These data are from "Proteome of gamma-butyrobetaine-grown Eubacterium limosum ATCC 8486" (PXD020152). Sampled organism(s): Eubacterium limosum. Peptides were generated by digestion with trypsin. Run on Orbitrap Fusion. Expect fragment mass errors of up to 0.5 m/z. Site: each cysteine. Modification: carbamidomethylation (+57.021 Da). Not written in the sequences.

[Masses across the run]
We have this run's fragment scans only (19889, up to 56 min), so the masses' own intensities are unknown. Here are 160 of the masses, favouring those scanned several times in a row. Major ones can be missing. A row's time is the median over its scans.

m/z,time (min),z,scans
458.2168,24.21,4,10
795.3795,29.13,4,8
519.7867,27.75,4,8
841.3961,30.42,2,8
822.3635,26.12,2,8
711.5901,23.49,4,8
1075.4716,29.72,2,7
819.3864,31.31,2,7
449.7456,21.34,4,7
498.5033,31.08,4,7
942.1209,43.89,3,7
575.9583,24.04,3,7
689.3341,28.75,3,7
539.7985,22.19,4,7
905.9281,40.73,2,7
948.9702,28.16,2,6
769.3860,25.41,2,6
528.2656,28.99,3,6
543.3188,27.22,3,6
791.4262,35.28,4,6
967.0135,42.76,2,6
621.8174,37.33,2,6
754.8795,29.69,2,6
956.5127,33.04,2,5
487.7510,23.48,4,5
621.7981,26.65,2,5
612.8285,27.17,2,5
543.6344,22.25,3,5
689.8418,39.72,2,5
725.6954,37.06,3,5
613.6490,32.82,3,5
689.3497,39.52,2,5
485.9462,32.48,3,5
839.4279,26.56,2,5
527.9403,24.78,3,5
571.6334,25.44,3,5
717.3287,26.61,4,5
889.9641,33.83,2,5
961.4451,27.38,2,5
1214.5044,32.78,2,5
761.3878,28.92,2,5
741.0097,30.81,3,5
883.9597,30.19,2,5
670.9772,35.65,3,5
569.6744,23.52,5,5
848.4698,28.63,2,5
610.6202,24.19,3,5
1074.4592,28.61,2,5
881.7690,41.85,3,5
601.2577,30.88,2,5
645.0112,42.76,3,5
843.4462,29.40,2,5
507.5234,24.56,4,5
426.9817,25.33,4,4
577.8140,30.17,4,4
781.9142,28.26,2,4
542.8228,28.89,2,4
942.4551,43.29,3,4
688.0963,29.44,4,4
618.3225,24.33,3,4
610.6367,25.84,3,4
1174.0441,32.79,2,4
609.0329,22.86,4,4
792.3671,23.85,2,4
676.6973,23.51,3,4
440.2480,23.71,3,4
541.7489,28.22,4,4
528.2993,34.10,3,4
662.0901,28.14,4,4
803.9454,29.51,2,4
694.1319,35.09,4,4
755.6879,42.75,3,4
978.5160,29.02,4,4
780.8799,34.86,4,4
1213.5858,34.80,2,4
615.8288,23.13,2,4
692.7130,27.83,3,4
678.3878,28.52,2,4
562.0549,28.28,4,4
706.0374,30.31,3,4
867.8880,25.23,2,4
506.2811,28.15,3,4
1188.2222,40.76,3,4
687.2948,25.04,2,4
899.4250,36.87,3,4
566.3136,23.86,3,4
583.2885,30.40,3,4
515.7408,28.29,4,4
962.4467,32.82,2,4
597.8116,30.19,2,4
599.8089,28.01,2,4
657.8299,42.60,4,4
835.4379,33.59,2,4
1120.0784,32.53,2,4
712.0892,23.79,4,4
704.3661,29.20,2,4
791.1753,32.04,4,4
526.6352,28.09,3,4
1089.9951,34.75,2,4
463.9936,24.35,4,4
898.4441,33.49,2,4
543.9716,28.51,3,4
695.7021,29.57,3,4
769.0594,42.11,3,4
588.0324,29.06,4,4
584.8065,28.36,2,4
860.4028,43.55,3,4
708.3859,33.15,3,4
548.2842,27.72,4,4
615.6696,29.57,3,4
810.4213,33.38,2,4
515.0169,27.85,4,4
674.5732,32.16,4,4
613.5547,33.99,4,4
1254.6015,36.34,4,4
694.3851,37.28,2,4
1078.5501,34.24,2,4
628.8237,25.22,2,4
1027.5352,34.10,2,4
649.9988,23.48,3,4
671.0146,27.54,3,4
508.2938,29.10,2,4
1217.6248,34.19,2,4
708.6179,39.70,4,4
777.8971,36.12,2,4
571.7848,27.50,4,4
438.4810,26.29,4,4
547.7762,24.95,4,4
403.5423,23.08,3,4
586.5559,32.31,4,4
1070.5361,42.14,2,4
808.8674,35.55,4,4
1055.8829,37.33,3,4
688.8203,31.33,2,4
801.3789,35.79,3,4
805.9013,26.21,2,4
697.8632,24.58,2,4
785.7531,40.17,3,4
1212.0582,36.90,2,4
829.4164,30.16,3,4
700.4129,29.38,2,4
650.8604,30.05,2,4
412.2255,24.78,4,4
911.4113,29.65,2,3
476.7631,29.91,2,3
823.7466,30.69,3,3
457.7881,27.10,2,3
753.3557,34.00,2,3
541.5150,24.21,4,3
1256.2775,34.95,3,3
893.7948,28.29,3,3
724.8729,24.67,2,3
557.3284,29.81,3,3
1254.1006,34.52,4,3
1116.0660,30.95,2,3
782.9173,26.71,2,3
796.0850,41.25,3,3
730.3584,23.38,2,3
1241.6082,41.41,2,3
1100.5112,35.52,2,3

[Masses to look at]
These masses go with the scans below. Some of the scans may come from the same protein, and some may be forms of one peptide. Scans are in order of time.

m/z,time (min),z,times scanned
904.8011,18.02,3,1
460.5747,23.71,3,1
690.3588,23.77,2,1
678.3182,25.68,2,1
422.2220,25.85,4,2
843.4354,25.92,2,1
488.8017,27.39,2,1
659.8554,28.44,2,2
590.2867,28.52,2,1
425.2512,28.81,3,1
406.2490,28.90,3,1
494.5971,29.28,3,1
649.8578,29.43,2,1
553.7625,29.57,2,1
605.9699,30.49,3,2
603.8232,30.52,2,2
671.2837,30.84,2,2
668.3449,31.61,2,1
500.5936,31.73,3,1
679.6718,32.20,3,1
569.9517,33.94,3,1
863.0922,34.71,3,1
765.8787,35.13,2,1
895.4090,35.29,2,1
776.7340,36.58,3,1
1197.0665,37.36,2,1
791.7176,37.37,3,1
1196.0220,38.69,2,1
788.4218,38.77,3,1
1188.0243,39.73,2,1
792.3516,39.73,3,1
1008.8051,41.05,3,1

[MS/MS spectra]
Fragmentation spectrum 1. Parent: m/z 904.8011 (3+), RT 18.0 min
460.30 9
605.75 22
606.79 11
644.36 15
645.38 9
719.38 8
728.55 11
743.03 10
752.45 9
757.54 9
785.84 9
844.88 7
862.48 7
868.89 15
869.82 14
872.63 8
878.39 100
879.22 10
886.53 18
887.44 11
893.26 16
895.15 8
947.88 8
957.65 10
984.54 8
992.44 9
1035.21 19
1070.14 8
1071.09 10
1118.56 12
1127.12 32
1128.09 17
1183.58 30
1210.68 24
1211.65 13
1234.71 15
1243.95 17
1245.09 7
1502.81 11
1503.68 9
Fragment ions: 460.30 [y4], 644.36 [y6 +AI], 757.54 [y7 +I], 984.54 [y9 +VQ], 1210.68 [y11 +PE], 605.75 [y11++], 728.55 [y14++ +TGS], 785.84 [y15++ +D], 947.88 [y18++ +HEG], 1243.95 [y23++], 1502.81 [b14], 1035.21 [b19++], 1127.12 [b21++ +AI], 1183.58 [b22++ +L], 719.38 [y14-H2O++], 743.03 [b14-H2O++], 1211.65 [y11 isotope], 1503.68 [b14 isotope]
First choice: IIAEYQTHEGDTGSPEVQIAILTAR, 99%
Protein: Small ribosomal subunit protein uS15 (rpsO, A0A0U2MFP4)

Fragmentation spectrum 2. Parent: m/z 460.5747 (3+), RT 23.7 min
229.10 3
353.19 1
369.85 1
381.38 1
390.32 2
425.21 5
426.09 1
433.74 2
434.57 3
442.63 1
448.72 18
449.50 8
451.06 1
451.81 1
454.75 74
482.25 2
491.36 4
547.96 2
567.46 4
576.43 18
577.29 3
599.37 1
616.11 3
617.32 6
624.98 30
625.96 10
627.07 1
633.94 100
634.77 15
Fragment ions: 434.57 [y7++], 491.36 [y8++ +N], 576.43 [y10++ +GL], 633.94 [y11++ +N(+0.98)], 229.10 [b2 +IN(+0.98)], 390.32 [b7++], 617.32 [b11++], 425.21 [y7-H2O++], 567.46 [y10-H2O++], 624.98 [y11-H2O++], 454.75 [precursor-H2O+++]
First choice: IN(+0.98)GLNEHFAVHK, 98%
Protein: Small ribosomal subunit protein uS15 (rpsO, A0A0U2MFP4)

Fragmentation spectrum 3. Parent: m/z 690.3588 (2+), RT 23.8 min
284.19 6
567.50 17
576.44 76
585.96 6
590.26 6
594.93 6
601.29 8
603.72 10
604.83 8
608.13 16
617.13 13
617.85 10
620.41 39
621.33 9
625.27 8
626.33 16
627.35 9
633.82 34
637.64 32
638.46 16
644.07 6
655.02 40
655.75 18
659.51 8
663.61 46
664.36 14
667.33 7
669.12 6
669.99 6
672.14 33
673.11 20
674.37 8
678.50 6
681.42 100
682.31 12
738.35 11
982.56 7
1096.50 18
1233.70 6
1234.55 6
Fragment ions: 284.19 [y2 +HK], 601.29 [y5 +FAV], 738.35 [y6 +H], 576.44 [y10++], 633.82 [y11++ +N(+0.98)], 1096.50 [b10], 1233.70 [b11 +H], 567.50 [y10-H2O++], 625.27 [b6-NH3], 681.42 [precursor-H2O++]
First choice: IN(+0.98)GLNEHFAVHK, 70% / INGLN(+0.98)EHFAVHK, 20%
Protein: Small ribosomal subunit protein uS15 (rpsO, A0A0U2MFP4)

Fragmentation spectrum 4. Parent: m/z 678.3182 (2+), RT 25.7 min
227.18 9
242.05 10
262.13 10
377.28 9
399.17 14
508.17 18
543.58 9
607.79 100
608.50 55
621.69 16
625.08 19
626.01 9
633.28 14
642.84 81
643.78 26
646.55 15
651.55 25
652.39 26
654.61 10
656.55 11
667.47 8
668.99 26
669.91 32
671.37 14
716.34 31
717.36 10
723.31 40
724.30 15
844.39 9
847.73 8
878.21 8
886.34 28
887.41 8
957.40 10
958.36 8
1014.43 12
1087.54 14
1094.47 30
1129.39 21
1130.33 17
Fragment ions: 262.13 [y2 +SR], 377.28 [y3 +D], 508.17 [y4 +M], 723.31 [y6 +SQ], 886.34 [y7 +Y], 1014.43 [y8 +Q], 1129.39 [y9 +D], 621.69 [y10++ +L], 227.18 [b2 +IL], 633.28 [b5 +DQY], 1094.47 [b9], 724.30 [y6 isotope], 887.41 [y7 isotope], 1130.33 [y9 isotope]
First choice: ILDQYSQMDSR, 99%
Protein: Glycosyl transferase family 2 (B2M23_07250, A0AAC9QTE5)

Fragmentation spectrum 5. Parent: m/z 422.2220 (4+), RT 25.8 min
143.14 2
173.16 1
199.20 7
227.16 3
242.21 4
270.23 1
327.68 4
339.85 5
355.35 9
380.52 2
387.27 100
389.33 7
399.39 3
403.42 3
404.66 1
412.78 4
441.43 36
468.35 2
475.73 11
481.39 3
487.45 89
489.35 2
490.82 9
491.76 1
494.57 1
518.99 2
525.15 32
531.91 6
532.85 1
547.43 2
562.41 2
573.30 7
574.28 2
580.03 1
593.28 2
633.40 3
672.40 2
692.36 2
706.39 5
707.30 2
Fragment ions: 355.35 [y6++], 412.78 [y7++ +D], 441.43 [y8++ +G], 490.82 [y9++ +V], 547.43 [y10++ +I], 633.40 [y12++ +GD], 487.45 [y14+++ +GH], 525.15 [y15+++ +I], 227.16 [b2 +LI], 593.28 [b6], 706.39 [b7 +I], 199.20 [a2], 707.30 [b7 isotope]
First choice: LIGHGDIVGDFSDGKR, 99%
Protein: Gamma-glutamyl phosphate reductase (proA, A0AAC9W596)

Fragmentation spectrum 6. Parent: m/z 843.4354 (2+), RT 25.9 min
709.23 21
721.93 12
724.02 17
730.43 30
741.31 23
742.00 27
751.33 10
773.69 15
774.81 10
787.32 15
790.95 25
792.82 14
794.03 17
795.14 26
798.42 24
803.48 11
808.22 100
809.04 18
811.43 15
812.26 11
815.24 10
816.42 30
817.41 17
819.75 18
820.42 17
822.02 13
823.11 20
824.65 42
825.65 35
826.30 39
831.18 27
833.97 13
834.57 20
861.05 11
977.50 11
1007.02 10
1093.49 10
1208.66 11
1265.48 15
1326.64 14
Fragment ions: 709.23 [y6], 1093.49 [y10], 1208.66 [y11 +D], 1265.48 [y12 +G], 730.43 [y14++ +GH], 977.50 [b10], 1326.64 [b13 +FSD], 834.57 [precursor-H2O++]
First choice: LIGHGDIVGDFSDGKR, 99%
Protein: Gamma-glutamyl phosphate reductase (proA, A0AAC9W596)

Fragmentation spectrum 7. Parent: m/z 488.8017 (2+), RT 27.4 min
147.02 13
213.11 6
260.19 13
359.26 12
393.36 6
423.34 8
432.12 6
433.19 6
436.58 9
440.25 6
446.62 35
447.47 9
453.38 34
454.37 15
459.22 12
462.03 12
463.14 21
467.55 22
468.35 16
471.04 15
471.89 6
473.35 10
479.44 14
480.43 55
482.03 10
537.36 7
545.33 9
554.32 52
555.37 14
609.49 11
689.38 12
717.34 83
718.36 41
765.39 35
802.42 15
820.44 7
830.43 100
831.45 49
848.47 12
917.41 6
Fragment ions: 147.02 [y1 +K], 260.19 [y2 +L], 423.34 [y3 +Y], 820.44 [y7], 440.25 [b4], 554.32 [b5 +N], 717.34 [b6 +Y], 359.26 [b6++], 830.43 [b7 +L], 689.38 [a6], 802.42 [a7 or y7-H2O], 555.37 [b5 isotope], 718.36 [b6 isotope], 831.45 [b7 isotope]
First choice: RGLLNYLK, 90%
Protein: Small ribosomal subunit protein uS15 (rpsO, A0A0U2MFP4)

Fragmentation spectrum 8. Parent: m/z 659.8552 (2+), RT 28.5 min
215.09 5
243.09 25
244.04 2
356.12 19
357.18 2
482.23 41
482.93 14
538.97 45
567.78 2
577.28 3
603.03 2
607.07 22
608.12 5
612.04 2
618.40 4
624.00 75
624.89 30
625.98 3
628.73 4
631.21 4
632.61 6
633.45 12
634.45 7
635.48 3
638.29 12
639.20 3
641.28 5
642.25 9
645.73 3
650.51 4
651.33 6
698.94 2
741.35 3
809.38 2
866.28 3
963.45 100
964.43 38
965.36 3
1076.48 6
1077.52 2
Fragment ions: 809.38 [y7], 866.28 [y8 +G], 963.45 [y9 +P], 1076.48 [y10 +I], 538.97 [y10++], 243.09 [b2 +LE], 356.12 [b3 +I], 215.09 [a2], 482.23 [y9++ or a5], 964.43 [y9 isotope], 1077.52 [y10 isotope]
First choice: LEIPGGQYSNLK, 99%
Protein: Pyruvate carboxylase (PTZ04_14255, A0ABT5UR63)

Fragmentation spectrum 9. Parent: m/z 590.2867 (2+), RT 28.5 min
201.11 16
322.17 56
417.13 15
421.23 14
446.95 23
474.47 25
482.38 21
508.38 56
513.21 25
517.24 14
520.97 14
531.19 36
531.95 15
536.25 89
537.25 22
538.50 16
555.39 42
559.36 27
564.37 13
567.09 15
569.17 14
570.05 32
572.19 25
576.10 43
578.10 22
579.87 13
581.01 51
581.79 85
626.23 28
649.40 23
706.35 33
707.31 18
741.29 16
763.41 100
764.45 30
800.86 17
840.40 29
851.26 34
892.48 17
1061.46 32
Fragment ions: 322.17 [y2 +FR], 421.23 [y3 +V], 536.25 [y4 +D], 649.40 [y5 +I], 706.35 [y6 +G], 763.41 [y7 +G], 892.48 [y8 +E], 446.95 [y8++], 482.38 [y9++ +A], 417.13 [b4], 531.19 [b6 +GG], 513.21 [b6-H2O], 626.23 [b7-H2O], 741.29 [b8-H2O], 840.40 [b9-H2O], 581.01 [precursor-H2O++], 537.25 [y4 isotope], 707.31 [y6 isotope], 764.45 [y7 isotope]
First choice: ESAEGGIDVFR, 99%
Protein: Pyruvate carboxylase (PTZ04_14255, A0ABT5UR63)

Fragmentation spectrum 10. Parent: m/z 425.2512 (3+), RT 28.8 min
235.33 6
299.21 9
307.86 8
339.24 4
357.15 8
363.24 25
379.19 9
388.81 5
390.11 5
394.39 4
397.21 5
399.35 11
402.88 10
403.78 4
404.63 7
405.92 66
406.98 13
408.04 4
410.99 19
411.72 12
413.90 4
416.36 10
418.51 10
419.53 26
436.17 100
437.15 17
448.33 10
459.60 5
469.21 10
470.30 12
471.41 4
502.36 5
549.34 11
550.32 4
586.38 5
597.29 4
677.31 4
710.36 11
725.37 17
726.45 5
Fragment ions: 379.19 [y3 +GFR], 436.17 [y4 +G], 549.34 [y5 +I], 677.31 [y6 +Q], 469.21 [b4], 597.29 [b5 +Q], 299.21 [b5++], 725.37 [b6 +Q], 363.24 [b6++], 448.33 [b8++ +IG], 437.15 [y4 isotope], 726.45 [b6 isotope]
First choice: KNIIQQIGGFR, 99%
Protein: Glycosyl transferase family 2 (B2M23_07250, A0AAC9QTE5)

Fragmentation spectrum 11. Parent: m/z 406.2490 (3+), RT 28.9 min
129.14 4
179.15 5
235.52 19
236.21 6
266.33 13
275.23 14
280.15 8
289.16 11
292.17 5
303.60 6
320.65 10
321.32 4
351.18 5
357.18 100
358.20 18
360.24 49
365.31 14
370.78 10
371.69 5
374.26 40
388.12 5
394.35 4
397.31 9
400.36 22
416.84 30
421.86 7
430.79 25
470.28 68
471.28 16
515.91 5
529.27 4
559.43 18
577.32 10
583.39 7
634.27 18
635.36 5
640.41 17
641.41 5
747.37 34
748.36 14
Fragment ions: 357.18 [y3 +PIK], 179.15 [y3++], 470.28 [y4 +I], 583.39 [y5 +I], 292.17 [y5++], 640.41 [y6 +G], 320.65 [y6++], 559.43 [y10++], 577.32 [b5], 289.16 [b5++], 634.27 [b6 +G], 747.37 [b7 +I], 374.26 [b7++], 430.79 [b8++ +I], 129.14 [y1-H2O], 280.15 [b5-H2O++], 365.31 [b7-H2O++], 421.86 [b8-H2O++], 400.36 [precursor-H2O+++], 358.20 [y3 isotope], 471.28 [y4 isotope], 635.36 [b6 isotope], 641.41 [y6 isotope], 748.36 [b7 isotope]
First choice: VKDFSGIIPIK, 99%
Protein: Glycosyl transferase family 2 (B2M23_07250, A0AAC9QTE5)

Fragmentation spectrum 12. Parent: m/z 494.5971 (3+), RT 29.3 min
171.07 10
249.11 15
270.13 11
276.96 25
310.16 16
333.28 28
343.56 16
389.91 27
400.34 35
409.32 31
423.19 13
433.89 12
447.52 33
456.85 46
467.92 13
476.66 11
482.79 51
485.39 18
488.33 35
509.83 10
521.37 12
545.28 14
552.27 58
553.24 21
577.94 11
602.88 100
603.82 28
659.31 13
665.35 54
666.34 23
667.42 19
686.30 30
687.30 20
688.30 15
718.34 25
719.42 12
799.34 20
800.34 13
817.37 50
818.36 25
Fragment ions: 310.16 [y2 +YK], 423.19 [y3 +L], 552.27 [y4 +E], 665.35 [y5 +L], 333.28 [y5++], 389.91 [y6++ +L], 447.52 [y7++ +D], 488.33 [b4], 817.37 [b7 +TDL], 409.32 [b7++], 686.30 [b6-H2O], 799.34 [b7-H2O], 400.34 [b7-H2O++], 456.85 [b8-H2O++], 521.37 [b9-H2O++], 577.94 [b10-H2O++], 659.31 [b11-H2O++], 553.24 [y4 isotope], 666.34 [y5 isotope], 800.34 [b7-H2O isotope], 818.36 [b7 isotope]
First choice: EKETTDLLELYK, 99%
Protein: Glycosyl transferase family 2 (B2M23_07250, A0AAC9QTE5)

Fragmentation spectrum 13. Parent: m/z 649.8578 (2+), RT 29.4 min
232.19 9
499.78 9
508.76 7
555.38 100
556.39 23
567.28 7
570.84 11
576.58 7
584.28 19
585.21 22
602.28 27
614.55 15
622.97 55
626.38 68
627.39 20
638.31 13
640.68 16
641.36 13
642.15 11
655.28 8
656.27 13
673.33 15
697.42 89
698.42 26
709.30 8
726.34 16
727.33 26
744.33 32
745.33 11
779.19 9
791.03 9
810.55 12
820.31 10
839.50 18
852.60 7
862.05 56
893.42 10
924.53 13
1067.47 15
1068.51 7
Fragment ions: 232.19 [y2 +GR], 555.38 [y5 +PLL], 626.38 [y6 +A], 697.42 [y7 +A], 810.55 [y8 +L], 924.53 [y9 +N], 570.84 [y11++ +SE], 602.28 [b6], 673.33 [b7 +A], 744.33 [b8 +A], 1067.47 [b11 +PLL], 584.28 [b6-H2O], 585.21 [b6-NH3], 655.28 [b7-H2O], 656.27 [b7-NH3], 726.34 [b8-H2O], 727.33 [b8-NH3], 640.68 [precursor-H2O++], 556.39 [y5 isotope], 627.39 [y6 isotope], 698.42 [y7 isotope], 745.33 [b8 isotope], 1068.51 [b11 isotope]
First choice: SASENLAAPLLGR, 99%
Protein: Gamma-glutamyl phosphate reductase (proA, A0AAC9W596)

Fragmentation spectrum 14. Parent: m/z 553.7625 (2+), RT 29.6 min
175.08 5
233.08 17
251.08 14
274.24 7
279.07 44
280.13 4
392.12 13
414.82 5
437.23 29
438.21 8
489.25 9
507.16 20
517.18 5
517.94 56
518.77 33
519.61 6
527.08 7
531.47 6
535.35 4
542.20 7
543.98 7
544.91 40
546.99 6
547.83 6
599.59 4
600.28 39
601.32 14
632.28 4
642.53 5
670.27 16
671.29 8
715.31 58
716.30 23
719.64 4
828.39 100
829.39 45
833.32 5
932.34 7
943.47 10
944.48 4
Fragment ions: 175.08 [y1 +R], 274.24 [y2 +V], 437.23 [y3 +Y], 600.28 [y4 +Y], 715.31 [y5 +D], 828.39 [y6 +L], 414.82 [y6++], 943.47 [y7 +D], 279.07 [b2 +YD], 392.12 [b3 +L], 507.16 [b4 +D], 670.27 [b5 +Y], 833.32 [b6 +Y], 932.34 [b7 +V], 489.25 [b4-H2O], 251.08 [a2], 544.91 [precursor-H2O++], 438.21 [y3 isotope], 601.32 [y4 isotope], 671.29 [b5 isotope], 716.30 [y5 isotope], 829.39 [y6 isotope], 944.48 [y7 isotope]
First choice: YDLDYYVR, 99%
Protein: Pyruvate carboxylase (PTZ04_14255, A0ABT5UR63)

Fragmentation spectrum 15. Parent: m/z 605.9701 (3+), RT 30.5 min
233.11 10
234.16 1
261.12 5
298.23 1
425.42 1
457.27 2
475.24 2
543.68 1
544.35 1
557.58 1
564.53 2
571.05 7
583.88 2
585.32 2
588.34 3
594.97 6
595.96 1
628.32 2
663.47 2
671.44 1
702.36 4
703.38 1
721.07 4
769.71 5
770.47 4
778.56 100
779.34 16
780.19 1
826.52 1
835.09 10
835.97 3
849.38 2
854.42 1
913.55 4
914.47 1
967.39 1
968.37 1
Fragment ions: 475.24 [y4], 588.34 [y5 +I], 702.36 [y6 +N], 849.38 [y7 +F], 594.97 [y10++ +PEL], 721.07 [y12++ +DH], 778.56 [y13++ +D], 835.09 [y14++ +I], 261.12 [b2 +FI], 967.39 [b8], 457.27 [y4-H2O], 233.11 [a2], 703.38 [y6 isotope]
First choice: FIDDHPELFNIQAEK, 99%
Protein: Pyruvate carboxylase (PTZ04_14255, A0ABT5UR63)

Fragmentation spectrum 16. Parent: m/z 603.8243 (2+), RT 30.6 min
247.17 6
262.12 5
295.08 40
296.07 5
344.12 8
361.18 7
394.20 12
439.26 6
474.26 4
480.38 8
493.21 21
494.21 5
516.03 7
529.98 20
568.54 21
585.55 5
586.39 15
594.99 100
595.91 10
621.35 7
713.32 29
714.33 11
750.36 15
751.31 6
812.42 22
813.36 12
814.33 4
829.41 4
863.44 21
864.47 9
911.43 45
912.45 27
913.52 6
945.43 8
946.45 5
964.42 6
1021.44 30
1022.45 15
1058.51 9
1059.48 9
Fragment ions: 262.12 [y2 +DK], 361.18 [y3 +V], 474.26 [y4 +L], 621.35 [y5 +F], 750.36 [y6 +E], 863.44 [y7 +I], 964.42 [y8 +T], 1021.44 [y9 +G], 344.12 [b4], 586.39 [b6 +IE], 945.43 [b9 +FLV], 439.26 [b5-H2O], 829.41 [b8-NH3], 594.99 [precursor-H2O++], 751.31 [y6 isotope], 864.47 [y7 isotope], 1022.45 [y9 isotope]
First choice: NAGTIEFLVDK, 99%
Protein: Pyruvate carboxylase (PTZ04_14255, A0ABT5UR63)

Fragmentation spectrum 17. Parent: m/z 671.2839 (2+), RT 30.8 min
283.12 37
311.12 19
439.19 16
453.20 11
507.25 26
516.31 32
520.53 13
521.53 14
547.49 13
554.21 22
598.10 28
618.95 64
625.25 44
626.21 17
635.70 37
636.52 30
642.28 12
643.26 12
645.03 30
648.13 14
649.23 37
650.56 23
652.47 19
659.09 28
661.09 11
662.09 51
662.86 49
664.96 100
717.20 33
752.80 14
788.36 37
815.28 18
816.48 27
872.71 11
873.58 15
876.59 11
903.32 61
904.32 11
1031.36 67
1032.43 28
Fragment ions: 453.20 [y3 +FMR], 625.25 [y5 +GD], 788.36 [y6 +Y], 903.32 [y7 +D], 1031.36 [y8 +Q], 516.31 [y8++], 311.12 [b2 +FY], 439.19 [b3 +Q], 554.21 [b4 +D], 717.20 [b5 +Y], 283.12 [a2], 662.09 [precursor-H2O++], 626.21 [y5 isotope], 904.32 [y7 isotope], 1032.43 [y8 isotope]
First choice: FYQDYGDFMR, 99%
Protein: Pyruvate carboxylase (PTZ04_14255, A0ABT5UR63)

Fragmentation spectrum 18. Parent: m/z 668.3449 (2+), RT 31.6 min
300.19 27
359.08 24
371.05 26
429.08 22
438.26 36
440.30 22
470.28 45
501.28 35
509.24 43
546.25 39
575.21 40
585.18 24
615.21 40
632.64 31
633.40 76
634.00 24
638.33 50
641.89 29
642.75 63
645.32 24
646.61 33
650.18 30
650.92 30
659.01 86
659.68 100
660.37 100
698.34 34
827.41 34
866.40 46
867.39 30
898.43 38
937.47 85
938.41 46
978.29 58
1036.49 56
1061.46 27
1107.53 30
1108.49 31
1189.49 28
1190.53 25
Fragment ions: 438.26 [y3 +YQK], 509.24 [y4 +A], 638.33 [y5 +E], 866.40 [y7 +DI], 937.47 [y8 +A], 1036.49 [y9 +V], 575.21 [y10++ +I], 300.19 [b3 +ADI], 470.28 [b5 +VA], 585.18 [b6 +D], 698.34 [b7 +I], 827.41 [b8 +E], 898.43 [b9 +A], 1061.46 [b10 +Y], 1189.49 [b11 +Q], 659.68 [precursor-H2O++], 867.39 [y7 isotope], 938.41 [y8 isotope], 1190.53 [b11 isotope]
First choice: ADIVADIEAYQK, 99%
Protein: tRNA (N(6)-L-threonylcarbamoyladenosine(37)-C(2))-methylthiotransferase MtaB (mtaB, A0ABT5USD7)

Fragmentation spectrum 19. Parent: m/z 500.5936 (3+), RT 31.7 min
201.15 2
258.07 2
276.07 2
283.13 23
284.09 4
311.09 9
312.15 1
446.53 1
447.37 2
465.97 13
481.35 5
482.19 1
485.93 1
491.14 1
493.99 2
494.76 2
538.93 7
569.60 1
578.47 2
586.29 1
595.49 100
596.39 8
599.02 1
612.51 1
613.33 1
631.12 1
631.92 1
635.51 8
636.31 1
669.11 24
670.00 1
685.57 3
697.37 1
Fragment ions: 276.07 [y2 +EK], 481.35 [y8++], 538.93 [y9++ +D], 595.49 [y10++ +I], 669.11 [y11++ +F], 311.09 [b2 +YF], 283.13 [a2]
First choice: YFIDSILKDEEK, 90%
Protein: Glycosyl transferase family 2 (B2M23_07250, A0AAC9QTE5)

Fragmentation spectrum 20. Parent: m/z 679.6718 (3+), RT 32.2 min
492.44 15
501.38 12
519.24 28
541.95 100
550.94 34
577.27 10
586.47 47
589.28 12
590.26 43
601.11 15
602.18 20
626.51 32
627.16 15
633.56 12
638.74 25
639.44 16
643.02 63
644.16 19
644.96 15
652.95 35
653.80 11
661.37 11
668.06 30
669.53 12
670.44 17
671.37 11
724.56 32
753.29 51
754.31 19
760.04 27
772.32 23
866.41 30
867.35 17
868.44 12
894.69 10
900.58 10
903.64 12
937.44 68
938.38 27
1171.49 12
Fragment ions: 519.24 [y4], 590.26 [y5 +A], 753.29 [y6 +Y], 866.41 [y7 +I], 937.44 [y8 +A], 633.56 [y11++ +QTV], 903.64 [y16++], 602.18 [b5], 772.32 [b7 +GI], 501.38 [b9++ +QT], 550.94 [b10++ +V], 1171.49 [b11 +A], 586.47 [b11++], 643.02 [b12++ +I], 724.56 [b13++ +Y], 760.04 [b14++ +A], 492.44 [b9-H2O++], 541.95 [b10-H2O++], 577.27 [b11-H2O++], 867.35 [y7 isotope], 938.38 [y8 isotope]
First choice: ACQELGIQTVAIYAQEDK, 99%
Protein: Pyruvate carboxylase (PTZ04_14255, A0ABT5UR63)

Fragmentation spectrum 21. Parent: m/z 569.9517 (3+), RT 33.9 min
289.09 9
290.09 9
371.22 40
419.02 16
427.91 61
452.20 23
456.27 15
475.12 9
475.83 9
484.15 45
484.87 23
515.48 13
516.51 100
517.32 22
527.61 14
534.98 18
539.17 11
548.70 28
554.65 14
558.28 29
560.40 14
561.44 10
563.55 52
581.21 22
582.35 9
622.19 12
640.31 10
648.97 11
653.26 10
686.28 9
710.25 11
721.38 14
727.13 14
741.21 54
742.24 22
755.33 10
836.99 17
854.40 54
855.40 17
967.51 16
Fragment ions: 289.09 [y2 +NR], 452.20 [y3 +Y], 581.21 [y4 +E], 741.21 [y5 +C], 371.22 [y5++], 534.98 [y8++ +DVI], 648.97 [y10++ +DL], 640.31 [b6], 755.33 [b7 +D], 427.91 [b8++ +V], 967.51 [b9 +I], 484.15 [b9++], 710.25 [b12++ +CEY], 854.40 [y6 or b8], 582.35 [y4 isotope], 742.24 [y5 isotope]
First choice: QVALDLDVICEYNR, 99%
Protein: Alkaline-shock protein (B2M23_01000, A0AAC9W1M5)

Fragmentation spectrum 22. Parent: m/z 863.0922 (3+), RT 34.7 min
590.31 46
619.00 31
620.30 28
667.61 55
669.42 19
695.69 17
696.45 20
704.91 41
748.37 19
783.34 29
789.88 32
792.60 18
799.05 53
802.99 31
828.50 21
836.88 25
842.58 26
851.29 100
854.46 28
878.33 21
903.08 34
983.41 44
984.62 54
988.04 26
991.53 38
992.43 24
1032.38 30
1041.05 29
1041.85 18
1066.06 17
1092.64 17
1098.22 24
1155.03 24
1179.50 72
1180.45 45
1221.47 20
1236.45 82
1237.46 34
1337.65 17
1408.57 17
Fragment ions: 620.30 [y5], 783.34 [y6 +Y], 854.46 [y7 +A], 983.41 [y8 +E], 1179.50 [y10 +PV], 590.31 [y10++], 1236.45 [y11 +G], 619.00 [y11++], 1337.65 [y12 +T], 669.42 [y12++], 799.05 [y15++ +TGT], 878.33 [b8], 991.53 [b9 +I], 1092.64 [b10 +T], 1408.57 [b14], 704.91 [b14++], 802.99 [b16++ +PV], 903.08 [b18++ +EA], 984.62 [b19++ +Y], 1041.05 [b20++ +L], 1098.22 [b21++ +N], 1221.47 [b23++ +MD], 748.37 [y14++ or b7-NH3], 1155.03 [b22-NH3++ or b22-H2O++], 992.43 [b9 isotope], 1180.45 [y10 isotope], 1237.46 [y11 isotope]
First choice: SKADEAYLITGTTGPVEAYLNMDK, 99%
Protein: Pyruvate carboxylase (PTZ04_14255, A0ABT5UR63)

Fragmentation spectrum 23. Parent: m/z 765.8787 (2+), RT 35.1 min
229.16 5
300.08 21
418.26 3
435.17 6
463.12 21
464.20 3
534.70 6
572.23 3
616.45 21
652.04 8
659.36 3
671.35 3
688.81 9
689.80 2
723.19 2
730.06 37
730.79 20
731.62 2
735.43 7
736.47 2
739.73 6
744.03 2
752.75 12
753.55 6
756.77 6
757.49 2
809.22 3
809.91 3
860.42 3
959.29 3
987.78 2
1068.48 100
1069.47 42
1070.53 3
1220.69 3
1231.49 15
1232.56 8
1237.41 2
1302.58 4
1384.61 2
Fragment ions: 572.23 [y4], 671.35 [y5 +V], 1068.48 [y9], 534.70 [y9++], 1231.49 [y10 +Y], 616.45 [y10++], 1302.58 [y11 +A], 652.04 [y11++], 229.16 [b2 +DL], 300.08 [b3 +A], 463.12 [b4 +Y], 860.42 [b8], 959.29 [b9 +V], 1237.41 [b11 +DY], 1384.61 [b12 +F], 435.17 [a4], 756.77 [precursor-H2O++], 464.20 [b4 isotope], 1069.47 [y9 isotope], 1232.56 [y10 isotope]
First choice: DLAYPNSVVDYFK, 99%
Protein: Pyruvate carboxylase (PTZ04_14255, A0ABT5UR63)

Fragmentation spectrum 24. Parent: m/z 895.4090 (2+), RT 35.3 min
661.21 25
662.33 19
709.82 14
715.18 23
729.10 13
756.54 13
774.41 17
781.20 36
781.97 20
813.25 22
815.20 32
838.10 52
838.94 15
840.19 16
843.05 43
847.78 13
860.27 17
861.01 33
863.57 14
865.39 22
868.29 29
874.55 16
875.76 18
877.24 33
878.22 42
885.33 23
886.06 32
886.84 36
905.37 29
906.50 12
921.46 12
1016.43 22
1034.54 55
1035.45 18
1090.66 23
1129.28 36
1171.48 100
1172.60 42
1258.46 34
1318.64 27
Fragment ions: 661.21 [y5], 774.41 [y6 +L], 905.37 [y7 +M], 1034.54 [y8 +E], 1171.48 [y9 +H], 1318.64 [y10 +F], 781.20 [y12++ +NE], 838.10 [y13++ +I], 885.33 [b7], 1016.43 [b8 +M], 1129.28 [b9 +L], 1258.46 [b10 +E], 868.29 [b7-NH3], 886.06 [precursor-H2O++], 906.50 [y7 isotope], 1035.45 [y8 isotope], 1172.60 [y9 isotope]
First choice: DINEFHEMLEEVER, 99%
Protein: IclR family transcriptional regulator (PTZ04_16430, A0ABT5UVG9)

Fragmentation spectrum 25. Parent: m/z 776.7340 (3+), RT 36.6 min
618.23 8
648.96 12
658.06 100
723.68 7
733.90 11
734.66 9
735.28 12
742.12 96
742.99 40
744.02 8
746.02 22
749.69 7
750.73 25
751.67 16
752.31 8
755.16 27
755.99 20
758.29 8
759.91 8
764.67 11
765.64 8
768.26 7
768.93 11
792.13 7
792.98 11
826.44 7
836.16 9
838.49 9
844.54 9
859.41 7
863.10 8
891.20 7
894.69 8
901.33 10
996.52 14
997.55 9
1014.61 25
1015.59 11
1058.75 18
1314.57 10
Fragment ions: 618.23 [y5], 859.41 [y7 +IQ], 1314.57 [y11], 836.16 [y15++], 1058.75 [y20++], 844.54 [b9], 901.33 [b10 +G], 1014.61 [b11 +I], 735.28 [b15++], 648.96 [y11-H2O++], 733.90 [y13-H2O++], 826.44 [b9-H2O], 996.52 [b11-H2O], 658.06 [y11++ or b7], 997.55 [b11-H2O isotope], 1015.59 [b11 isotope]
First choice: VISEASASVGIPDGWIQNLESR, 90%
Protein: Gamma-glutamyl phosphate reductase (proA, A0AAC9W596)

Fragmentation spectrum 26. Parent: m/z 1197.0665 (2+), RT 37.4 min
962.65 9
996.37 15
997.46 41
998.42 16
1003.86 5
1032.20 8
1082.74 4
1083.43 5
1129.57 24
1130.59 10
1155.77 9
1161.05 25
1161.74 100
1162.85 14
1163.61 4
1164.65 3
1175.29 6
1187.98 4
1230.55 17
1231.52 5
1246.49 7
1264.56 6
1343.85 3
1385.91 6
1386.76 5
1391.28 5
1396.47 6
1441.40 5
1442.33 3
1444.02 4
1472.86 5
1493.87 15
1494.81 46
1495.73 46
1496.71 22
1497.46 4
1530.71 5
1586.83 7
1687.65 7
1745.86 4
Fragment ions: 1129.57 [y9], 1230.55 [y10 +T], 1472.86 [y12 +EI], 1586.83 [y14 +GG], 1003.86 [y18++], 1264.56 [b13], 1246.49 [b13-H2O], 1187.98 [precursor-H2O++], 1130.59 [y9 isotope], 1231.52 [y10 isotope]
First choice: LDTGN(+0.98)GFTGGEITPYYDSLLMK, 80%
Protein: Pyruvate carboxylase (PTZ04_14255, A0ABT5UR63), if the peptide is right

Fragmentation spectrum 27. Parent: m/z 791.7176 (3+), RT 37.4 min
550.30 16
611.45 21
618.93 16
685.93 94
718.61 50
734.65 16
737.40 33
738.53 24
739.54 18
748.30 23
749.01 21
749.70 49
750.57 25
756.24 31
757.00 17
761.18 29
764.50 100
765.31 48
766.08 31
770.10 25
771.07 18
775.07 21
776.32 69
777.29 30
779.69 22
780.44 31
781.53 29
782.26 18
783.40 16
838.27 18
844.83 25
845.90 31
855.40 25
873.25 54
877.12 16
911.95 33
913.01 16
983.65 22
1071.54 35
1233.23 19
Fragment ions: 983.65 [y8], 618.93 [y11++ +GPV], 855.40 [y16++], 911.95 [y17++ +L], 550.30 [b5], 776.32 [b7 +LI], 877.12 [b17++], 748.30 [y14++ or a7], 777.29 [b7 isotope]
First choice: ADEAYLITGTTGPVEAYLNMDK selected as M+1, 85%
Protein: Pyruvate carboxylase (PTZ04_14255, A0ABT5UR63)

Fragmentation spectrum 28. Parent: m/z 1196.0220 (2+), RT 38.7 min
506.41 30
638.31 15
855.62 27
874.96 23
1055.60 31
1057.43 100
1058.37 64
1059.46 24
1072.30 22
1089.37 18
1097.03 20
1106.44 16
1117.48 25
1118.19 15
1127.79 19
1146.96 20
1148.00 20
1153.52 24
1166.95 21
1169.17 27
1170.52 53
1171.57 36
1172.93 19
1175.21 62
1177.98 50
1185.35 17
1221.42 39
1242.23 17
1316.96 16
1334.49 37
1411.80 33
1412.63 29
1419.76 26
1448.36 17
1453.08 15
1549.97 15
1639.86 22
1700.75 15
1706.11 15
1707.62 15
Fragment ions: 506.41 [y4], 855.62 [y6 +YW], 1057.43 [y8 +SD], 1170.52 [y9 +I], 1411.80 [y11 +QL], 1639.86 [y13 +DL], 1221.42 [b11], 1334.49 [b12 +I], 1153.52 [y9-NH3], 1058.37 [y8 isotope], 1171.57 [y9 isotope], 1412.63 [y11 isotope]
First choice: DTGM(+15.99)SEDDLQLISDYWETTR, 90%
Protein: Pyruvate carboxylase (PTZ04_14255, A0ABT5UR63)

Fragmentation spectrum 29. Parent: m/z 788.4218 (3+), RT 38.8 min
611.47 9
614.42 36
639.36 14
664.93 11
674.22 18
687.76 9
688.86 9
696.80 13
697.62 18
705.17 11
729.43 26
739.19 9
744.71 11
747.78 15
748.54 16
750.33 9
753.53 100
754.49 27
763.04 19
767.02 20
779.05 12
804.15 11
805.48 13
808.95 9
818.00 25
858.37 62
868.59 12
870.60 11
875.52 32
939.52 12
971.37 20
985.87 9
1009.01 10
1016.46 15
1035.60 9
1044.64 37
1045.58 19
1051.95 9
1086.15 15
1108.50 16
Fragment ions: 614.42 [y6], 729.43 [y7 +D], 858.37 [y8 +E], 971.37 [y9 +L], 696.80 [b13++], 753.53 [b14++ +L], 818.00 [b15++ +E], 875.52 [b16++ +D], 1009.01 [b19++ +PLG], 1044.64 [b20++ +A]
First choice: IDDVIDGIHSLTLLEDPLGATR, 90%
Protein: Gamma-glutamyl phosphate reductase (proA, A0AAC9W596)

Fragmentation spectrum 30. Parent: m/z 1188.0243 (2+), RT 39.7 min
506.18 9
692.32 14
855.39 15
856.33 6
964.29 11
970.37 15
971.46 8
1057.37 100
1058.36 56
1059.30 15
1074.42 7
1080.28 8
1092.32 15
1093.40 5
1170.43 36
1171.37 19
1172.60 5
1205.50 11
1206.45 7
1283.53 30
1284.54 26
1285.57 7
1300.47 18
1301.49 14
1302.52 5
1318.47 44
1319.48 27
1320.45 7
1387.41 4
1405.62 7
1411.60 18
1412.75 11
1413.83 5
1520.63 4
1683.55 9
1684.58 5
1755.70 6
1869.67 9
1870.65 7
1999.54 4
Relative to scan 28, this peptide measures about 16.00 Da lighter. The peaks in common include scan 28's y4, y6, y8, y9 and y11. Shifted by that mass: scan 28's b11 to 1205.50, b12 to 1318.47.
Fragment ions: 506.18 [y4], 692.32 [y5 +W], 855.39 [y6 +Y], 970.37 [y7 +D], 1057.37 [y8 +S], 1170.43 [y9 +I], 1283.53 [y10 +L], 1411.60 [y11 +Q], 1080.28 [y18++], 964.29 [b9], 1092.32 [b10 +Q], 1205.50 [b11 +L], 1318.47 [b12 +I], 1405.62 [b13 +S], 1520.63 [b14 +D], 1683.55 [b15 +Y], 1869.67 [b16 +W], 1074.42 [b10-H2O], 1300.47 [b12-H2O], 1387.41 [b13-H2O], 856.33 [y6 isotope], 971.46 [y7 isotope], 1058.36 [y8 isotope], 1093.40 [b10 isotope], 1171.37 [y9 isotope], 1206.45 [b11 isotope], 1284.54 [y10 isotope], 1319.48 [b12 isotope], 1412.75 [y11 isotope], 1684.58 [b15 isotope], 1870.65 [b16 isotope]
First choice: DTGMSEDDLQLISDYWETTR, 90%
Protein: Pyruvate carboxylase (PTZ04_14255, A0ABT5UR63)

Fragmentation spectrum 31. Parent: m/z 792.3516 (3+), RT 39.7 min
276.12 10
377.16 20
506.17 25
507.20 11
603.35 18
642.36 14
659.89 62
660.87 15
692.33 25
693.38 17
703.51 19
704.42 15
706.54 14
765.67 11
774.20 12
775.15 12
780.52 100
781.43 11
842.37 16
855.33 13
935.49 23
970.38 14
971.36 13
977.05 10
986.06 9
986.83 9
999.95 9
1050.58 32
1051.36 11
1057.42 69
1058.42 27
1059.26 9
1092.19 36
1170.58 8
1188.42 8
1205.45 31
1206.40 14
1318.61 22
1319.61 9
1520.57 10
The same neutral mass as scan 30, in a different charge state and at about the same time. Recurring here: scan 30's b12, b14, y4, y5, y6, y7, y8 and y9.
Fragment ions: 276.12 [y2 +TR], 377.16 [y3 +T], 506.17 [y4 +E], 692.33 [y5 +W], 855.33 [y6 +Y], 970.38 [y7 +D], 1057.42 [y8 +S], 1170.58 [y9 +I], 642.36 [y10++ +L], 706.54 [y11++ +Q], 986.06 [y16++], 1205.45 [b11], 603.35 [b11++], 1318.61 [b12 +I], 659.89 [b12++], 703.51 [b13++ +S], 1520.57 [b14 +D], 842.37 [b15++ +Y], 935.49 [b16++ +W], 999.95 [b17++ +E], 1050.58 [b18++ +T], 977.05 [y16-H2O++], 1188.42 [b11-NH3], 1092.19 [b19-H2O++ or b10], 507.20 [y4 isotope], 1058.42 [y8 isotope], 1206.40 [b11 isotope], 1319.61 [b12 isotope]
First choice: DTGMSEDDLQLISDYWETTR, 99%
Protein: Pyruvate carboxylase (PTZ04_14255, A0ABT5UR63)

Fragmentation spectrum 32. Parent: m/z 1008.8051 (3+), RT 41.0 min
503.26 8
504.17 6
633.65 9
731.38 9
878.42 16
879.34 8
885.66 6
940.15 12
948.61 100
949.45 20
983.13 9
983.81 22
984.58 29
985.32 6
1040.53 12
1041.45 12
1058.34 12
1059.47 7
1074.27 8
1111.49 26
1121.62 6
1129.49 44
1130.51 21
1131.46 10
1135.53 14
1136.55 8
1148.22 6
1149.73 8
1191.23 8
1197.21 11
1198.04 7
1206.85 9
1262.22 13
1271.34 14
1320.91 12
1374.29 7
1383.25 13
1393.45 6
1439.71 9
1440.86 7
Fragment ions: no assignments
First choice: no reliable match

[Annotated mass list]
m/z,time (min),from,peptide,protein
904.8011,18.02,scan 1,IIAEYQTHEGDTGSPEVQIAILTAR,rpsO
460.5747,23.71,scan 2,IN(+0.98)GLNEHFAVHK,rpsO
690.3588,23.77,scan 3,IN(+0.98)GLNEHFAVHK (site uncertain),rpsO
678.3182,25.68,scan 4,ILDQYSQMDSR,Glycosyl transferase family 2 (A0AAC9QTE5)
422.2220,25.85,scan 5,LIGHGDIVGDFSDGKR,proA
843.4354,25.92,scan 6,LIGHGDIVGDFSDGKR,proA
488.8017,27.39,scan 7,RGLLNYLK,rpsO
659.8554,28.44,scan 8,LEIPGGQYSNLK,Pyruvate carboxylase (A0ABT5UR63)
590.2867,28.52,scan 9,ESAEGGIDVFR,Pyruvate carboxylase (A0ABT5UR63)
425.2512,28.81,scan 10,KNIIQQIGGFR,Glycosyl transferase family 2 (A0AAC9QTE5)
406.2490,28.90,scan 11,VKDFSGIIPIK,Glycosyl transferase family 2 (A0AAC9QTE5)
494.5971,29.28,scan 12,EKETTDLLELYK,Glycosyl transferase family 2 (A0AAC9QTE5)
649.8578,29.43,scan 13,SASENLAAPLLGR,proA
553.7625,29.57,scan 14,YDLDYYVR,Pyruvate carboxylase (A0ABT5UR63)
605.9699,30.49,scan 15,FIDDHPELFNIQAEK,Pyruvate carboxylase (A0ABT5UR63)
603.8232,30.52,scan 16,NAGTIEFLVDK,Pyruvate carboxylase (A0ABT5UR63)
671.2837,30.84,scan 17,FYQDYGDFMR,Pyruvate carboxylase (A0ABT5UR63)
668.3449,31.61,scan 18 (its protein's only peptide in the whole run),ADIVADIEAYQK,mtaB (rests on one peptide)
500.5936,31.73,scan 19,YFIDSILKDEEK,Glycosyl transferase family 2 (A0AAC9QTE5)
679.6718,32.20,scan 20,ACQELGIQTVAIYAQEDK,Pyruvate carboxylase (A0ABT5UR63)
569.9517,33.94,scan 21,QVALDLDVICEYNR,Alkaline-shock protein (A0AAC9W1M5)
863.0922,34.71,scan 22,SKADEAYLITGTTGPVEAYLNMDK,Pyruvate carboxylase (A0ABT5UR63)
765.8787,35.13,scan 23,DLAYPNSVVDYFK,Pyruvate carboxylase (A0ABT5UR63)
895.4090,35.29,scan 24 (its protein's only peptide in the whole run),DINEFHEMLEEVER,IclR family transcriptional regulator (A0ABT5UVG9) (rests on one peptide)
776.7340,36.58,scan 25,VISEASASVGIPDGWIQNLESR,proA
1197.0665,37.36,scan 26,LDTGN(+0.98)GFTGGEITPYYDSLLMK (uncertain),"Pyruvate carboxylase (A0ABT5UR63), if the peptide is right"
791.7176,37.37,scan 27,ADEAYLITGTTGPVEAYLNMDK selected as M+1,Pyruvate carboxylase (A0ABT5UR63)
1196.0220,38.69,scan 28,DTGM(+15.99)SEDDLQLISDYWETTR,Pyruvate carboxylase (A0ABT5UR63)
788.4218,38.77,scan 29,IDDVIDGIHSLTLLEDPLGATR,proA
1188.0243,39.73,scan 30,DTGMSEDDLQLISDYWETTR,Pyruvate carboxylase (A0ABT5UR63)
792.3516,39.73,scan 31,DTGMSEDDLQLISDYWETTR,Pyruvate carboxylase (A0ABT5UR63)
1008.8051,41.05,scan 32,unlabelled,-

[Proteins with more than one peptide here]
- Scans 1, 2, 3 and 7: 3 peptides of Small ribosomal subunit protein uS15 (rpsO, A0A0U2MFP4). These scans cover residues 10-46 and 63-70 of its 88 residues.
- Scans 4, 10, 11, 12 and 19: 5 peptides of Glycosyl transferase family 2 (B2M23_07250, A0AAC9QTE5). These scans cover residues 11-22, 83-93, 228-238, 337-347 and 478-489 of its 709 residues.
- Scans 5, 6, 13, 25 and 29: 4 peptides of Gamma-glutamyl phosphate reductase (proA, A0AAC9W596). These scans cover residues 52-64, 72-93, 157-178 and 401-416 of its 429 residues.
- Scans 8, 9, 14, 15, 16, 17, 20, 22, 23, 27, 28, 30 and 31: 11 peptides of Pyruvate carboxylase (PTZ04_14255, A0ABT5UR63). These scans cover residues 22-39, 45-68, 273-283, 450-464, 630-640, 683-690, 787-806, 826-837, 899-911 and 985-994 of its 1142 residues. Scan 26 may belong here too.